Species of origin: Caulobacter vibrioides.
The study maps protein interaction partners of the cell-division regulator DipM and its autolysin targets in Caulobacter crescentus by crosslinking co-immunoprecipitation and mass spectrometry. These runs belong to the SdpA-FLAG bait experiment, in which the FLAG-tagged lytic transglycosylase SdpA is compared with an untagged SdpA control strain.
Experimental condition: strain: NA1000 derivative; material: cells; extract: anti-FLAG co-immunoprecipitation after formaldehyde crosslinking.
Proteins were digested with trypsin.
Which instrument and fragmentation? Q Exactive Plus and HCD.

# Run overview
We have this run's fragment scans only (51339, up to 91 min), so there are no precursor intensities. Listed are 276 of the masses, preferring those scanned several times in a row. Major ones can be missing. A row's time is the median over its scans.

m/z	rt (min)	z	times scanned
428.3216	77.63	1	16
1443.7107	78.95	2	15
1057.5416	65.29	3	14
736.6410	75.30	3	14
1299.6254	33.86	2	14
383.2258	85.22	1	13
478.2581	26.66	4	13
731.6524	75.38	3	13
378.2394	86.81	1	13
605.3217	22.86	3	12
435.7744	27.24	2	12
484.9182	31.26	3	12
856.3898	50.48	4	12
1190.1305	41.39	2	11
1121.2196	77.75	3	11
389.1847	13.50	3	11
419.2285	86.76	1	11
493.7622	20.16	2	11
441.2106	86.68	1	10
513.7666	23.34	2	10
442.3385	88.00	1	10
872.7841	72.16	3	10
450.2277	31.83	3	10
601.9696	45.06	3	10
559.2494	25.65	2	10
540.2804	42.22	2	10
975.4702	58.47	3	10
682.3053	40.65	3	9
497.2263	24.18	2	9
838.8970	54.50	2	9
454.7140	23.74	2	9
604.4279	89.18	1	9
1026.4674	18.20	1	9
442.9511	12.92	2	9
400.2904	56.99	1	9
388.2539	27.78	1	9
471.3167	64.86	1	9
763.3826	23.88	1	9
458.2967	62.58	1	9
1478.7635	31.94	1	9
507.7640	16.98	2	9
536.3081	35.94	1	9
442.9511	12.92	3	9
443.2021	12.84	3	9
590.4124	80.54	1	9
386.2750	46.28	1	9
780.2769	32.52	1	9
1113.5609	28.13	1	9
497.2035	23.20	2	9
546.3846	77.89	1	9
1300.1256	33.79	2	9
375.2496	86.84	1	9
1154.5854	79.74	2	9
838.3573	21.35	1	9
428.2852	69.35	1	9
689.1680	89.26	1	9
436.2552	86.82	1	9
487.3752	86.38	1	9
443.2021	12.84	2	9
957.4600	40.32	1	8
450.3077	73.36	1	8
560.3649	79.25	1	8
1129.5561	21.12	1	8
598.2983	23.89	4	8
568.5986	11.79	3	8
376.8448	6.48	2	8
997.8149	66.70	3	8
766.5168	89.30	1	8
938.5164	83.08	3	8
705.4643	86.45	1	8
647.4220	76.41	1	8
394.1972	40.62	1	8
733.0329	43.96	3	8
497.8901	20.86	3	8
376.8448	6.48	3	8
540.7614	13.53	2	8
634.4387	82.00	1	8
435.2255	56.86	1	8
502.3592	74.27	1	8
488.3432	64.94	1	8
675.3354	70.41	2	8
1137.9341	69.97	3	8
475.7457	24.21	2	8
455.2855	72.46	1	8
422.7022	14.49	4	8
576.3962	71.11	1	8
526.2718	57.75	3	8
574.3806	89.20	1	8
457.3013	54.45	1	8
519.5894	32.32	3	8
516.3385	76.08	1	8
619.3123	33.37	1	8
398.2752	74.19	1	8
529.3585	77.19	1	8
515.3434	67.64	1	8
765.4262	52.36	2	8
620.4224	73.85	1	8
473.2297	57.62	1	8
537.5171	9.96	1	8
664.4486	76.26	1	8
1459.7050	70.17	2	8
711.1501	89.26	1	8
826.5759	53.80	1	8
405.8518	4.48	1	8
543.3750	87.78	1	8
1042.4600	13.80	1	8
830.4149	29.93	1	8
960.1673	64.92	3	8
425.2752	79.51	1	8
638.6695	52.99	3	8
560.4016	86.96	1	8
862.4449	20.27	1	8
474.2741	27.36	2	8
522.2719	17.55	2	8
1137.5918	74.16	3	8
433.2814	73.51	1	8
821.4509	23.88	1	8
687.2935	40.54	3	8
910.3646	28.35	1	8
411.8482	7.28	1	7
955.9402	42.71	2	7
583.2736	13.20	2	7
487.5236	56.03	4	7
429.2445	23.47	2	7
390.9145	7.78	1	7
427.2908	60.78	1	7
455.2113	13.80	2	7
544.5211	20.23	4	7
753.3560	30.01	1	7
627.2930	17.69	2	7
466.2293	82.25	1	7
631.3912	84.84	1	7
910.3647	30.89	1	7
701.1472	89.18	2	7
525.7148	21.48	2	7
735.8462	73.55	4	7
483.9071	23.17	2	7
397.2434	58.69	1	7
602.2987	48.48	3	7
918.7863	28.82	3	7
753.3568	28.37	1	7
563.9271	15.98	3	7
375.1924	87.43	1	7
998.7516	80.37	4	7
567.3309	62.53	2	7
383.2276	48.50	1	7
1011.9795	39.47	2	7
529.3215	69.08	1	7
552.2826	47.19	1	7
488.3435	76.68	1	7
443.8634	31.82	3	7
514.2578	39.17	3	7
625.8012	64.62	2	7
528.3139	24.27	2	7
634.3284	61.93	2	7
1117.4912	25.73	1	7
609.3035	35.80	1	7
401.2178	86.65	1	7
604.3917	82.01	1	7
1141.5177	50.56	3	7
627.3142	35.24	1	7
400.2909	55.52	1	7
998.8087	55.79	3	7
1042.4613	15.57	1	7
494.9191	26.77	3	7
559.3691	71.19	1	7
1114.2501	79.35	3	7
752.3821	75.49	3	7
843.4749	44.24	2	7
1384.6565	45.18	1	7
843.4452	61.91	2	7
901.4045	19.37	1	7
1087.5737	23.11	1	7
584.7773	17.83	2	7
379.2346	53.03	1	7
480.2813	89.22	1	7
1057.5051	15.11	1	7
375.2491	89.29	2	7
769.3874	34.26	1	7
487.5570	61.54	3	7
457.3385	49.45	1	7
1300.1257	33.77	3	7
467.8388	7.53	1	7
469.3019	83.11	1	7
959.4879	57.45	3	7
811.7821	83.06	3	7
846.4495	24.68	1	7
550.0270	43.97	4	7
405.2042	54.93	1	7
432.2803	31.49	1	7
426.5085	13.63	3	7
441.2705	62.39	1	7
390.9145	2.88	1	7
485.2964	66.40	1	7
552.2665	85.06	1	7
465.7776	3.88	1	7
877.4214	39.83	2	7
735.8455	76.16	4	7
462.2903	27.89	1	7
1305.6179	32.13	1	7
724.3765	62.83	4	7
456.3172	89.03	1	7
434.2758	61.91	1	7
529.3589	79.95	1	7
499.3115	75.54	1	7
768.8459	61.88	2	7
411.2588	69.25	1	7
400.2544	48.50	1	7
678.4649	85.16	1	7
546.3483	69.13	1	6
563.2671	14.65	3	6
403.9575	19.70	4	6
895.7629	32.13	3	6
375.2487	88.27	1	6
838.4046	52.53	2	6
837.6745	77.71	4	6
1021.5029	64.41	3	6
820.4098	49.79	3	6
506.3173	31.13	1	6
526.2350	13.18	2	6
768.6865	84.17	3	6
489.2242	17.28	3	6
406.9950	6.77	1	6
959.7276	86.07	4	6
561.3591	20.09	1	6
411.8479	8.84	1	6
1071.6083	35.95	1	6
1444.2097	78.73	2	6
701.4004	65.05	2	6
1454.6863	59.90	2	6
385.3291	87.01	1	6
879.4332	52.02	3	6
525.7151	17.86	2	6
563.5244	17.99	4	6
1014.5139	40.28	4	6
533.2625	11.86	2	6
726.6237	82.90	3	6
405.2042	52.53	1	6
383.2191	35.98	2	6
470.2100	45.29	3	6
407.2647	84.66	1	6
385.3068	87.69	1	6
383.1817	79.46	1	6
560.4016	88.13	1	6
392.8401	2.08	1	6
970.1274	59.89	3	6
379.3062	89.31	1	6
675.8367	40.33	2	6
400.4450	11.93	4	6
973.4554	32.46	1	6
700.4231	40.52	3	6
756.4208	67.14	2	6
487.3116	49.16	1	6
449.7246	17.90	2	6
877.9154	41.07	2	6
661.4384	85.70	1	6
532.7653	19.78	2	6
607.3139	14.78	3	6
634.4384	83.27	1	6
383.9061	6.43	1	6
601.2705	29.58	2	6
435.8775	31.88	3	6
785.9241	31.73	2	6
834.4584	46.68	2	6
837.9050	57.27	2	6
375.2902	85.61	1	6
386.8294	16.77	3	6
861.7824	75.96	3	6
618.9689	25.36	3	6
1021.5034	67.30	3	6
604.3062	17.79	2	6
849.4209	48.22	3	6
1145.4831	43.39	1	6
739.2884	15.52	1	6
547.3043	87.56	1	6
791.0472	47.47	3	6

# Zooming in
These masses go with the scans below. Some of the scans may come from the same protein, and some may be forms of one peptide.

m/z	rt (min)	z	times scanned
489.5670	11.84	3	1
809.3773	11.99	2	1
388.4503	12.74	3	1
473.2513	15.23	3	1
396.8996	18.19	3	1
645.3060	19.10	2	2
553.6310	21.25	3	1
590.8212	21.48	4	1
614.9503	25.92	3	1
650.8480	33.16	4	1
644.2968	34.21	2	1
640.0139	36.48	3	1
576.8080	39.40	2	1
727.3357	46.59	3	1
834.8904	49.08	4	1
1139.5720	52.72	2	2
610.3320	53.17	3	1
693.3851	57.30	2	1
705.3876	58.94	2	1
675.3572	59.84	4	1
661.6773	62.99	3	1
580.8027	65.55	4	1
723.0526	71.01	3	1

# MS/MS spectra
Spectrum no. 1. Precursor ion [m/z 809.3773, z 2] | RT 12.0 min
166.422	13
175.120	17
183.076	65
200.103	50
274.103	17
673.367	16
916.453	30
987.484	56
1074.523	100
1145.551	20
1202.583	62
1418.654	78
Potential peptides:
- AQSEGASANEQEAAVR (prob. 99%)
Peak annotations: y1 175.12 | b2-NH3 183.08 | b2 200.10 | internal SEG 274.10 | y6 673.37 | y8 916.45 | y9 987.48 | y10 1074.52 | y11 1145.55 | y12 1202.58 | y14 1418.65

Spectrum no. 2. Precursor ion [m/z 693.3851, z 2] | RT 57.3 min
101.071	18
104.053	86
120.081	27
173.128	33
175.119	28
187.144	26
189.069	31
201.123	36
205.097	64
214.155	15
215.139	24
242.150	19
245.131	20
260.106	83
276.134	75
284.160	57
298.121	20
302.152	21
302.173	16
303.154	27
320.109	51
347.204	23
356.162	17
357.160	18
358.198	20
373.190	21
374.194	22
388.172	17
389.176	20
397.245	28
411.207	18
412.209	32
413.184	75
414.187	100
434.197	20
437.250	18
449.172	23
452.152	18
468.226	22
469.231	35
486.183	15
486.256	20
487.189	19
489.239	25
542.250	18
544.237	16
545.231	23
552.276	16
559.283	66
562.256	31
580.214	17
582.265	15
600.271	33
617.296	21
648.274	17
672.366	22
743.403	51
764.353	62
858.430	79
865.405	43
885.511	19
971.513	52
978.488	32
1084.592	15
Potential peptides:
- SLTLLDALPDTAR (prob. 99%)
Peak annotations: a2 173.13 | y1 175.12 | b2 201.12 | b3-H2O 284.16 | b3 302.17 | y3 347.20 | b4-H2O 397.25 | y9 2+ 486.26 | y5 559.28 | y6 672.37 | y7 743.40 | y8 858.43 | y9 971.51 | y10 1084.59
Probably co-isolated: FGAMLTPDDYVR, 2+, precursor 692.83. Ions: b2 205.10 | b3 276.13 | y3 437.25 | y4 552.28 | y6 764.35 | y7 865.41 | y8 978.49

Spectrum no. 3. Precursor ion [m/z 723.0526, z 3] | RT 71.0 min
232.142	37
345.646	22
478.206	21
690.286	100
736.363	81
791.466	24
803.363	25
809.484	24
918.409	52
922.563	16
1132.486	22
Potential peptides:
- ELKPDLILLDVDLPDMDGR (prob. 99%)
Peak annotations: y2 232.14 | y6 2+ 345.65 | y4 478.21 | y6 690.29 | y13 2+ 736.36 | b7-H2O 791.47 | y7 803.36 | b7 809.48 | y8 918.41 | b8 922.56 | y10 1132.49

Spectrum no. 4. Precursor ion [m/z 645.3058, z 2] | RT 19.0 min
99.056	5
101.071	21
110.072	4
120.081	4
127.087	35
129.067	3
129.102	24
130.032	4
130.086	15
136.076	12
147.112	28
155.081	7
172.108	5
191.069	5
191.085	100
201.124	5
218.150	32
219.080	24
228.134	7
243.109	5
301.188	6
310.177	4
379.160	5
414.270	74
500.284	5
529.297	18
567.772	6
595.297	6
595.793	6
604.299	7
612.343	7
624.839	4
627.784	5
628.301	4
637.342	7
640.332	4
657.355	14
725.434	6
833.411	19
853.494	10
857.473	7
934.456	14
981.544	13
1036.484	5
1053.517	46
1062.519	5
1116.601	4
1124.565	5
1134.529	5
Potential peptides: no reliable match

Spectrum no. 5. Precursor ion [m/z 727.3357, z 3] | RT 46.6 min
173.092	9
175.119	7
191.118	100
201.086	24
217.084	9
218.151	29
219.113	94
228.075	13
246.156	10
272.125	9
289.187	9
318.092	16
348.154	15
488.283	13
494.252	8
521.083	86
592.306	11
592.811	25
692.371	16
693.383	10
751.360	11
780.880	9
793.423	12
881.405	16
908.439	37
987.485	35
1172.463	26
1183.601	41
Potential peptides:
- FAEASDDFNPVHVDEAFAAK (prob. 90%)
Peak annotations: internal AE-CO 173.09 | a2 191.12 | internal AE 201.09 | y2 218.15 | b2 219.11 | internal AEA 272.13 | y3 289.19 | internal SDD 318.09 | b3 348.15 | y9 2+ 494.25 | y11 2+ 592.31 | y7 751.36 | y16 2+ 881.41 | y9 987.49 | y11 1183.60

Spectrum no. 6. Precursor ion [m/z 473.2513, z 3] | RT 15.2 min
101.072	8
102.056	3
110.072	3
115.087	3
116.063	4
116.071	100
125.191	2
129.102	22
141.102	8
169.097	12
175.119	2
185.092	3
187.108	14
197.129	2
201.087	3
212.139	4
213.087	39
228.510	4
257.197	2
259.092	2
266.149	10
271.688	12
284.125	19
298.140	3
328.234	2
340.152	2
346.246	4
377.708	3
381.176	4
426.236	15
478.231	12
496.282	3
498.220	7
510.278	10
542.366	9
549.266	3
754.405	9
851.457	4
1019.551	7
Potential peptides:
- KKPAEEAPPAPDAP (prob. 90%)
Peak annotations: E immonium 102.06 | y1 116.07 | b2 2+ 129.10 | y2-H2O 169.10 | internal PD-CO 185.09 | y2 187.11 | internal AE 201.09 | internal PD 213.09 | b2 257.20 | internal EE 259.09 | internal APP 266.15 | y3-H2O 284.13 | internal PAE 298.14 | b7 2+ 377.71 | y4-H2O 381.18 | b8 2+ 426.24 | internal PPAPD 478.23 | internal PAEEA 498.22 | b10 2+ 510.28 | y6-H2O 549.27 | b7 754.41 | b8 851.46 | b10 1019.55

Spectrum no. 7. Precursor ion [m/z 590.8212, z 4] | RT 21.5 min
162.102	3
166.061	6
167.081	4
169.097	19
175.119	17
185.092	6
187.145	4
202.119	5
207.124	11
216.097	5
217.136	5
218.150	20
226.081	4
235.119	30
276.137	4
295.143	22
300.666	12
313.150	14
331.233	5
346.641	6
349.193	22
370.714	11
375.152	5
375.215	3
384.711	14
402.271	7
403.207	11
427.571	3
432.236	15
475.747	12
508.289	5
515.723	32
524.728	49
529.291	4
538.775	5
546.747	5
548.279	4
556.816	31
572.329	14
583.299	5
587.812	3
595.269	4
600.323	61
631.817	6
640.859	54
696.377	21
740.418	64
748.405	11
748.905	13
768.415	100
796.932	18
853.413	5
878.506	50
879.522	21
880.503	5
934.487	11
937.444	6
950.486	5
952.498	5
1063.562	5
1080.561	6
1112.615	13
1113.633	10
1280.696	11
Potential peptides:
- FQRPAPAPSQPAPHPEHLAIAK (prob. 99%)
Peak annotations: internal PS-H2O 167.08 | internal PA 169.10 | internal PS 185.09 | internal PH-CO 207.12 | internal SQ 216.10 | y2 218.15 | internal PH 235.12 | b2 276.14 | b5 2+ 300.67 | internal PSQ 313.15 | y3 331.23 | b6 2+ 349.19 | b7 2+ 384.71 | y4 402.27 | internal PAPH 403.21 | y12 3+ 427.57 | b3 432.24 | y9 2+ 508.29 | b4 529.29 | internal PEHLA 548.28 | y10 2+ 556.82 | a5 572.33 | b5-NH3 583.30 | b5 600.32 | y12 2+ 640.86 | y13-NH3 2+ 696.38 | a7 740.42 | y14 2+ 748.41 | y14 2+ isotope 748.91 | b7 768.42 | y15 2+ 796.93 | y8 878.51 | b9-H2O 934.49 | b9 952.50 | b20-NH3 2+ 1063.56 | b10 1080.56 | y10 1112.62 | y12 1280.70

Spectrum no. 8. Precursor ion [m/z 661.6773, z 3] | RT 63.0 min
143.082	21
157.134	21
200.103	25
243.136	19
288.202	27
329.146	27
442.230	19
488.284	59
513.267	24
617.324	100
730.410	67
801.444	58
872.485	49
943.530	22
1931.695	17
Potential peptides:
- AAADLAQAEAQAAALEAELR (prob. 99%)
Peak annotations: b2 143.08 | internal AQ 200.10 | internal LE 243.14 | y2 288.20 | b4 329.15 | b5 442.23 | y4 488.28 | b6 513.27 | y5 617.32 | y6 730.41 | y7 801.44 | y8 872.49 | y9 943.53

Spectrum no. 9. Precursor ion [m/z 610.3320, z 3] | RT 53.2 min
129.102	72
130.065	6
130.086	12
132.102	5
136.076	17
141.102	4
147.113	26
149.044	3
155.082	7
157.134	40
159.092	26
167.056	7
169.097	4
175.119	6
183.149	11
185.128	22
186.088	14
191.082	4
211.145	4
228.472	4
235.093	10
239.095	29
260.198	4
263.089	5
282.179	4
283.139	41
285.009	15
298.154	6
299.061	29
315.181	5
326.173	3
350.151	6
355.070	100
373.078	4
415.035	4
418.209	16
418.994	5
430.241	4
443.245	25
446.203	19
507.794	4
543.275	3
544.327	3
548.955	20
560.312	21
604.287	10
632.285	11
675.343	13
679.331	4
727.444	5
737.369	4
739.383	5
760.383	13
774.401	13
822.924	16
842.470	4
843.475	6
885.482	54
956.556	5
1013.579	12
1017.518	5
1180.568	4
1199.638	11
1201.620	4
Potential peptides:
- LAPGQYWKPLDGGWIK (prob. 99%)
Peak annotations: y1-H2O 129.10 | y1-NH3 130.09 | Y immonium 136.08 | y1 147.11 | a2 157.13 | W immonium 159.09 | b2 185.13 | y2 260.20 | b3 282.18 | internal PGQ 283.14 | internal PLD 326.17 | y8 2+ 443.25 | internal PGQY 446.20 | y14 3+ 548.96 | y5 560.31 | internal PGQYW 632.29 | y6 675.34 | y12-NH3 2+ 737.37 | y13 2+ 774.40 | y14 2+ 822.92 | y8 885.48 | y9 1013.58 | y10 1199.64

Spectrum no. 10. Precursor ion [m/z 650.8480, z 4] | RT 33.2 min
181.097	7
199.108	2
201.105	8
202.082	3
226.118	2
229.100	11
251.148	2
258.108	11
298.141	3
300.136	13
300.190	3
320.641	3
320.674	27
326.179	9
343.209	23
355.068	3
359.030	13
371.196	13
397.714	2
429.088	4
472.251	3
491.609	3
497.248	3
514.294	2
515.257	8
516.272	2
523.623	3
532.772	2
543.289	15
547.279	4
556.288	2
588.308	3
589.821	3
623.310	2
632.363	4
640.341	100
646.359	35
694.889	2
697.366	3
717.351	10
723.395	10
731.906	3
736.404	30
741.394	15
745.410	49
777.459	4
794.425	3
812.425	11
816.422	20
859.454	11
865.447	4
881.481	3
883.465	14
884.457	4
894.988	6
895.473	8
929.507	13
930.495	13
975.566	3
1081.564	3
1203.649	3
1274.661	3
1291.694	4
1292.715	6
Potential peptides:
- SNNKAPARIEPLPTPMAATPAEPAR (prob. 99%)
Peak annotations: internal PT-H2O 181.10 | internal PT 199.11 | internal PM-CO 201.11 | b2 202.08 | internal PM 229.10 | b6-NH3 2+ 298.14 | internal PMA 300.14 | y6 2+ 320.67 | y3-NH3 326.18 | y3 343.21 | y7 2+ 371.20 | y8-H2O 2+ 397.71 | y4 472.25 | b5-H2O 497.25 | b5 515.26 | b10-NH3 2+ 532.77 | y5 543.29 | y11-H2O 2+ 547.28 | y11 2+ 556.29 | b11 2+ 589.82 | y6-NH3 623.31 | y6 640.34 | b12 2+ 646.36 | b13 2+ 694.89 | b14-H2O 2+ 736.40 | y7 741.39 | b14 2+ 745.41 | y8-H2O 794.43 | y8 812.43 | b16 2+ 859.45 | y9-H2O 865.45 | y9 883.47 | b18 2+ 930.50 | b10 1081.56

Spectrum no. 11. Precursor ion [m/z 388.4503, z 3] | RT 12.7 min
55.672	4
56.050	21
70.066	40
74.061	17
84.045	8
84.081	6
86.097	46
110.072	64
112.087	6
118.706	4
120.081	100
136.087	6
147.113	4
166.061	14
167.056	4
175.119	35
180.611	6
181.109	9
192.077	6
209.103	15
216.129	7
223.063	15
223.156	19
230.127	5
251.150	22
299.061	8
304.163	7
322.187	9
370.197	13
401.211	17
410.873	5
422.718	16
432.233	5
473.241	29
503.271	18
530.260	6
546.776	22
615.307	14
Potential peptides: no peptide assigned

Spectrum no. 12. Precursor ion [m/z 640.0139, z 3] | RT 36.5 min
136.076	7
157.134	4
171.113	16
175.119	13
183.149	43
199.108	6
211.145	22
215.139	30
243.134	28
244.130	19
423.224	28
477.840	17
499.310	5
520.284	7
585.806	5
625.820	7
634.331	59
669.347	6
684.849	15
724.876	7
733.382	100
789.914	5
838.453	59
Potential peptides:
- IEPLPTPMAATPAEPARR (prob. 99%)
Peak annotations: internal PT-CO 171.11 | y1 175.12 | internal PL-CO 183.15 | internal PT 199.11 | internal PL 211.15 | a2 215.14 | b2 243.13 | internal AAT 244.13 | y4 499.31 | y10 2+ 520.28 | y11 2+ 585.81 | y12-NH3 2+ 625.82 | y12 2+ 634.33 | y13 2+ 684.85 | y14-NH3 2+ 724.88 | y14 2+ 733.38 | y15 2+ 789.91 | y16 2+ 838.45

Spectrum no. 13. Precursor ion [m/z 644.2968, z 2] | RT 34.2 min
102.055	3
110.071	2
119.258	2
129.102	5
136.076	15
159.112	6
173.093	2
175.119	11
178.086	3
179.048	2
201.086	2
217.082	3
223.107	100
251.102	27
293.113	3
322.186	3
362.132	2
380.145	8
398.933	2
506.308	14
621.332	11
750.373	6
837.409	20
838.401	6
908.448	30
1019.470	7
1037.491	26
Potential peptides:
- SYEASEDALFR (prob. 99%)
Peak annotations: E immonium 102.06 | Y immonium 136.08 | internal EA-CO 173.09 | y1 175.12 | internal EA 201.09 | internal SE 217.08 | a2 223.11 | b2 251.10 | internal YE 293.11 | y2 322.19 | b3-H2O 362.13 | b3 380.15 | y4 506.31 | y5 621.33 | y6 750.37 | y7 837.41 | y8 908.45 | y9-H2O 1019.47 | y9 1037.49

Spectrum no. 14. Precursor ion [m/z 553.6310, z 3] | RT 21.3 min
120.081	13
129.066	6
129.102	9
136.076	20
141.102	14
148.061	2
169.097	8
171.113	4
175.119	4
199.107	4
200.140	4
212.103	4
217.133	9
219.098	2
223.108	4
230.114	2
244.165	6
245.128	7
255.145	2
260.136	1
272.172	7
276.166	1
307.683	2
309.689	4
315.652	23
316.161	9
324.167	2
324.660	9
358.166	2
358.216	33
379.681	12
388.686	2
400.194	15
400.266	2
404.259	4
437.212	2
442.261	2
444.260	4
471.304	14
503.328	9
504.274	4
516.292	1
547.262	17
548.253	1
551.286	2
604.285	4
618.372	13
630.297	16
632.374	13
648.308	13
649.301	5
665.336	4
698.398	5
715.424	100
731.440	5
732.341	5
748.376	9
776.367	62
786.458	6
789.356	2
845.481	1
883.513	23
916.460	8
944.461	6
Potential peptides:
- RQDFTQPAPFAKPR (prob. 99%)
Peak annotations: F immonium 120.08 | internal PA-CO 141.10 | internal PA 169.10 | y1 175.12 | internal AK 200.14 | internal TQ-H2O 212.10 | internal PF-CO 217.13 | internal TQ 230.11 | internal PF 245.13 | y2-NH3 255.15 | y2 272.17 | y5 2+ 309.69 | b5-H2O 2+ 315.65 | b5 2+ 324.66 | y6 2+ 358.22 | b6-H2O 2+ 379.68 | b6 2+ 388.69 | b3 400.19 | y3 400.27 | b7 2+ 437.21 | y8 2+ 442.26 | internal PFAK 444.26 | y4 471.30 | b4 547.26 | y5 618.37 | b5-H2O 630.30 | b5 648.31 | y6-NH3 698.40 | y6 715.42 | a6 748.38 | b6 776.37 | y7 786.46 | y8 883.51 | a8 916.46 | b8 944.46

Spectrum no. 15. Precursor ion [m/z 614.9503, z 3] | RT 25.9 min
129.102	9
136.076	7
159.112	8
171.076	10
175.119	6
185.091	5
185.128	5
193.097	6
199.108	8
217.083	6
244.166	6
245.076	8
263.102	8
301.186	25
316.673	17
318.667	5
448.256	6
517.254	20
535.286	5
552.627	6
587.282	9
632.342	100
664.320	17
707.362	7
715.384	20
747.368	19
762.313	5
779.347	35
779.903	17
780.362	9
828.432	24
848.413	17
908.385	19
Potential peptides:
- MRQTFDESTDPSFGPK (prob. 99%)
Peak annotations: y1-H2O 129.10 | internal PS 185.09 | internal ES 217.08 | y2 244.17 | internal DE 245.08 | internal FD 263.10 | y3 301.19 | y6 2+ 316.67 | y4 448.26 | b4 517.25 | y5 535.29 | y6 632.34 | b5 664.32 | y7 747.37 | b6-NH3 762.31 | b6 779.35 | y8 848.41 | b7 908.39

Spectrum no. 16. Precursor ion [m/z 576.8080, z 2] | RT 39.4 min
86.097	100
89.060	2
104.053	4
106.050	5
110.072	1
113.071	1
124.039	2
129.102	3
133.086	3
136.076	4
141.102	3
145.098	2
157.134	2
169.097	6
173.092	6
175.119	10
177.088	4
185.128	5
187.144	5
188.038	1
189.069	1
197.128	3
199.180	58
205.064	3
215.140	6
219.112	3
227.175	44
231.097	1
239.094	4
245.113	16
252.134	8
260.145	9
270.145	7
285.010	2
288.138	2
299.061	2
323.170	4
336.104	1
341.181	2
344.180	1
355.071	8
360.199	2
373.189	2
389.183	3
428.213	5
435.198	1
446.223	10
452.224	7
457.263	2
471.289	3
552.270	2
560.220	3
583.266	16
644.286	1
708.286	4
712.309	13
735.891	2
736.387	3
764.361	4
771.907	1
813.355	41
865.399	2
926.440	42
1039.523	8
Potential peptides:
- ILITEMGGYR (prob. 99%)
Peak annotations: L/I immonium 86.10 | M immonium 104.05 | Y immonium 136.08 | y1 175.12 | internal IT-CO 187.14 | internal MG 189.07 | internal IT-H2O 197.13 | a2 199.18 | internal IT 215.14 | b2 227.18 | internal TE 231.10 | internal ITE 344.18 | y4-NH3 435.20 | y4 452.22 | internal LITE 457.26 | y5 583.27 | y6 712.31 | y7 813.36 | y8 926.44 | y9 1039.52

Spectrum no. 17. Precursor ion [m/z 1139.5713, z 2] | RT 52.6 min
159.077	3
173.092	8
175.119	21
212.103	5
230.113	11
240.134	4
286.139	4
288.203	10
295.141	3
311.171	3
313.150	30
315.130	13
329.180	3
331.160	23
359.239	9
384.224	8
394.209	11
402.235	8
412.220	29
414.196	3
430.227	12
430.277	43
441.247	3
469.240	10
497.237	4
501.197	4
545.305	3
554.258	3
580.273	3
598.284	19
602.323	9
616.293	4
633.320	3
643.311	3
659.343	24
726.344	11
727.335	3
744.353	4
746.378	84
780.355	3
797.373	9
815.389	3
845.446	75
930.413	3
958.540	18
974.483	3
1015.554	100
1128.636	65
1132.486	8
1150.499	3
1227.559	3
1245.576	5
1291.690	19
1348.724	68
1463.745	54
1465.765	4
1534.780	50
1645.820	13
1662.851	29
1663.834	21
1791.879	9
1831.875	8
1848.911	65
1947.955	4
Potential peptides:
- TAGTVGEQADGYLGIVSGGDAALR (prob. 99%)
Peak annotations: internal GT 159.08 | b2 173.09 | y1 175.12 | b3-H2O 212.10 | b3 230.11 | internal VGE 286.14 | y2 288.20 | b4-H2O 313.15 | internal GEQ 315.13 | internal AGTV 329.18 | b4 331.16 | y3 359.24 | a5 402.24 | b5-H2O 412.22 | internal VGEQ 414.20 | b5 430.23 | y4 430.28 | b6-H2O 469.24 | y5 545.31 | b7-H2O 598.28 | y6 602.32 | b7 616.29 | y7 659.34 | b8-H2O 726.34 | b8 744.35 | y8 746.38 | b9-H2O 797.37 | b9 815.39 | y9 845.45 | b10 930.41 | y10 958.54 | y20 2+ 974.48 | y11 1015.55 | y12 1128.64 | b12-H2O 1132.49 | b12 1150.50 | b13-H2O 1245.58 | y13 1291.69 | y14 1348.72 | y15 1463.75 | y16 1534.78 | y17-NH3 1645.82 | y17 1662.85 | y18 1791.88 | y19-NH3 1831.88 | y19 1848.91 | y20 1947.96

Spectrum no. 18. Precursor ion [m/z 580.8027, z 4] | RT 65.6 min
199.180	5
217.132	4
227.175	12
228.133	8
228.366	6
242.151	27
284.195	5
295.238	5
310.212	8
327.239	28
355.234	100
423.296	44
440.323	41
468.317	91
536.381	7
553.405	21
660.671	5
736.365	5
Potential peptides:
- AGLILFYDRQLYC[Carbamidomethyl]GLGFDAK (prob. 60%)
Peak annotations: internal LI-CO 199.18 | internal LI 227.18 | internal GLG 228.13 | b3 242.15 | internal GLI 284.20 | a4 327.24 | b4 355.23 | a5 440.32 | b5 468.32

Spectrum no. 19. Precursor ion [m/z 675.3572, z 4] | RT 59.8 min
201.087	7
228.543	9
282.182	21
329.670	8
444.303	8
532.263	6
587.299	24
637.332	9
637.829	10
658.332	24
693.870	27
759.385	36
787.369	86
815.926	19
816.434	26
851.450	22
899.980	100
Potential peptides:
- RDPAFAEIPALMLTAQTSPEDIRR (prob. 90%)
Peak annotations: internal AE 201.09 | internal IPA 282.18 | b6 2+ 329.67 | y3 444.30 | b5 587.30 | y11 2+ 637.33 | y11 2+ isotope 637.83 | b6 658.33 | y12 2+ 693.87 | y13 2+ 759.39 | b7 787.37 | y14 2+ 815.93 | y14 2+ isotope 816.43 | y15 2+ 851.45 | y16 2+ 899.98

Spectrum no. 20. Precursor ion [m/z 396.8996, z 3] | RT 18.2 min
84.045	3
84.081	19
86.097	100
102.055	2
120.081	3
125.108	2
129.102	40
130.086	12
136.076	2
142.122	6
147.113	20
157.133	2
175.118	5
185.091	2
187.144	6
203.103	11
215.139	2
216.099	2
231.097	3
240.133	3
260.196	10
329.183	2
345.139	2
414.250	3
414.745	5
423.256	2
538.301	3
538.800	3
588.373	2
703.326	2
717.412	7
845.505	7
Potential peptides:
- LTEKETNILK (prob. 99%)
Peak annotations: E-H2O immonium 84.05 | K-NH3 immonium 84.08 | L/I immonium 86.10 | E immonium 102.06 | y1-H2O 129.10 | y1-NH3 130.09 | y1 147.11 | y3 2+ 187.14 | internal TE-CO 203.10 | b2 215.14 | internal TN 216.10 | internal TE 231.10 | y2 260.20 | internal TNI 329.18 | internal ETN 345.14 | y7-H2O 2+ 414.25 | y7-NH3 2+ 414.75 | y7 2+ 423.26 | y9 2+ 538.30 | y9 2+ isotope 538.80 | y5 588.37 | y6 717.41 | y7 845.51

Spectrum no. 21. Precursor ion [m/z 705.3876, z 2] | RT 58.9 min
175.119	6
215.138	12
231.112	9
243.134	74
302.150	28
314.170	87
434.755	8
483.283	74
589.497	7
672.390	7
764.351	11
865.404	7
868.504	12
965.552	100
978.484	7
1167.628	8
Potential peptides:
- LEAMPPVWTLPR (prob. 99%)
Peak annotations: y1 175.12 | a2 215.14 | b2 243.13 | b3 314.17 | y7 2+ 434.76 | y8 2+ 483.28 | y7 868.50 | y8 965.55 | y10 1167.63

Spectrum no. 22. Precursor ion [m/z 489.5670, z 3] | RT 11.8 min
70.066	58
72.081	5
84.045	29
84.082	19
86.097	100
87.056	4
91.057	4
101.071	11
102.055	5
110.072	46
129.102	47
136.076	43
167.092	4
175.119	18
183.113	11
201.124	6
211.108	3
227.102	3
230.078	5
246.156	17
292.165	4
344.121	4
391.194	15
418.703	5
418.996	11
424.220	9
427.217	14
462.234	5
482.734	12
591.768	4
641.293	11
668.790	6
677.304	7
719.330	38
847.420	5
Potential peptides:
- LNGGDYKGAESEAR (prob. 99%)
Peak annotations: E-H2O immonium 84.05 | K-NH3 immonium 84.08 | L/I immonium 86.10 | N immonium 87.06 | E immonium 102.06 | Y immonium 136.08 | y1 175.12 | b2-NH3 211.11 | internal GGD 230.08 | y2 246.16 | internal YK 292.17 | internal NGGD 344.12 | y8 2+ 424.22 | y4 462.23 | y11 2+ 591.77 | y13-NH3 2+ 668.79 | y13 2+ 677.30 | y7 719.33 | y8 847.42

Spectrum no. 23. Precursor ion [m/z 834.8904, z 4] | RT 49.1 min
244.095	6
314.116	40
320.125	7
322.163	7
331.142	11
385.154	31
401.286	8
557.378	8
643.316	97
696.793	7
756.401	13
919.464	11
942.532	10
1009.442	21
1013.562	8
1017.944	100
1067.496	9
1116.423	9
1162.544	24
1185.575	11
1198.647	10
Potential peptides:
- QAMAAQGLDGFLVPHEDEHQNEYLPAANDR (prob. 60%)
Peak annotations: internal NE 244.10 | b3-NH3 314.12 | internal DGF 320.13 | y6 2+ 322.16 | b3 331.14 | b4-NH3 385.15 | y6 643.32 | y7 756.40 | y8 919.46 | y17-NH3 2+ 1009.44 | y17 2+ 1017.94 | y18 2+ 1067.50 | y10 1162.54 | b12-H2O 1185.58

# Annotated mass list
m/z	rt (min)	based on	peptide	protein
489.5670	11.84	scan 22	LNGGDYKGAESEAR	Tetratricopeptide repeat family protein (A0A0H3C7F7)
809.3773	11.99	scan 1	AQSEGASANEQEAAVR	Tetratricopeptide repeat family protein (A0A0H3C7F7)
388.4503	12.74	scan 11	unknown	-
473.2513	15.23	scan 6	KKPAEEAPPAPDAP	plsY
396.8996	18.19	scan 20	LTEKETNILK	cenR
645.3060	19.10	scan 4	unknown	-
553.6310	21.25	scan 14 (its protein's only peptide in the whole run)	RQDFTQPAPFAKPR	DUF1353 domain-containing protein (A0A0H3C324) (rests on one peptide)
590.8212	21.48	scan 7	FQRPAPAPSQPAPHPEHLAIAK	bacA
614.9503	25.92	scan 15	MRQTFDESTDPSFGPK	Xaa-pro aminopeptidase (A0A0H3C8H0)
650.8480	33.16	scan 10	SNNKAPARIEPLPTPMAATPAEPAR	bacA
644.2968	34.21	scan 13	SYEASEDALFR	cenR
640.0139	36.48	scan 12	IEPLPTPMAATPAEPARR	bacA
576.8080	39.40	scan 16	ILITEMGGYR	cenR
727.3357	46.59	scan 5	FAEASDDFNPVHVDEAFAAK	3-hydroxybutyryl-CoA dehydratase (A0A0H3CC15)
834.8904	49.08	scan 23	QAMAAQGLDGFLVPHEDEHQNEYLPAANDR (uncertain)	Xaa-pro aminopeptidase (A0A0H3C8H0), if the peptide is right
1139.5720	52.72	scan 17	TAGTVGEQADGYLGIVSGGDAALR	DUF1318 domain-containing protein (A0A0H3CDZ2)
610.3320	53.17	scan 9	LAPGQYWKPLDGGWIK	DUF1318 domain-containing protein (A0A0H3CDZ2)
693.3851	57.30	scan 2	SLTLLDALPDTAR	Tetratricopeptide repeat family protein (A0A0H3C7F7)
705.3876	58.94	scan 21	LEAMPPVWTLPR	Ferritin superfamily protein (A0A0H3C532)
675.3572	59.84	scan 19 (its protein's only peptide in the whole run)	RDPAFAEIPALMLTAQTSPEDIRR	Two-component receiver domain protein (A0A0H3C5W1) (rests on one peptide)
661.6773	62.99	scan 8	AAADLAQAEAQAAALEAELR	Outer membrane protein oprM (A0A0H3CB93)
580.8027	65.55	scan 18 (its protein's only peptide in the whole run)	AGLILFYDRQLYC[Carbamidomethyl]GLGFDAK (uncertain)	Beta-xylosidase (A0A0H3C5R4), if the peptide is right (rests on one peptide)
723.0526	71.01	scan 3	ELKPDLILLDVDLPDMDGR	cenR

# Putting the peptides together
- Scans 1, 2 and 22: 3 peptides of Tetratricopeptide repeat family protein (CCNA_00637, A0A0H3C7F7). These scans cover residues 404-417, 553-568 and 799-811 of its 1004 residues.
- Scans 3, 13, 16 and 20: 4 peptides of Two-component response regulator cenR (cenR, A0A0H3CEJ4). These scans cover residues 47-65, 123-133, 156-165 and 216-225 of its 228 residues.
- Scans 7, 10 and 12: 3 peptides of Bactofilin A BacA (bacA, A0A0H3C8L7). These scans cover residues 8-33 and 137-158 of its 161 residues.
- Scans 9 and 17: 2 peptides of DUF1318 domain-containing protein (CCNA_03667, A0A0H3CDZ2). These scans cover residues 39-62 and 102-117 of its 118 residues.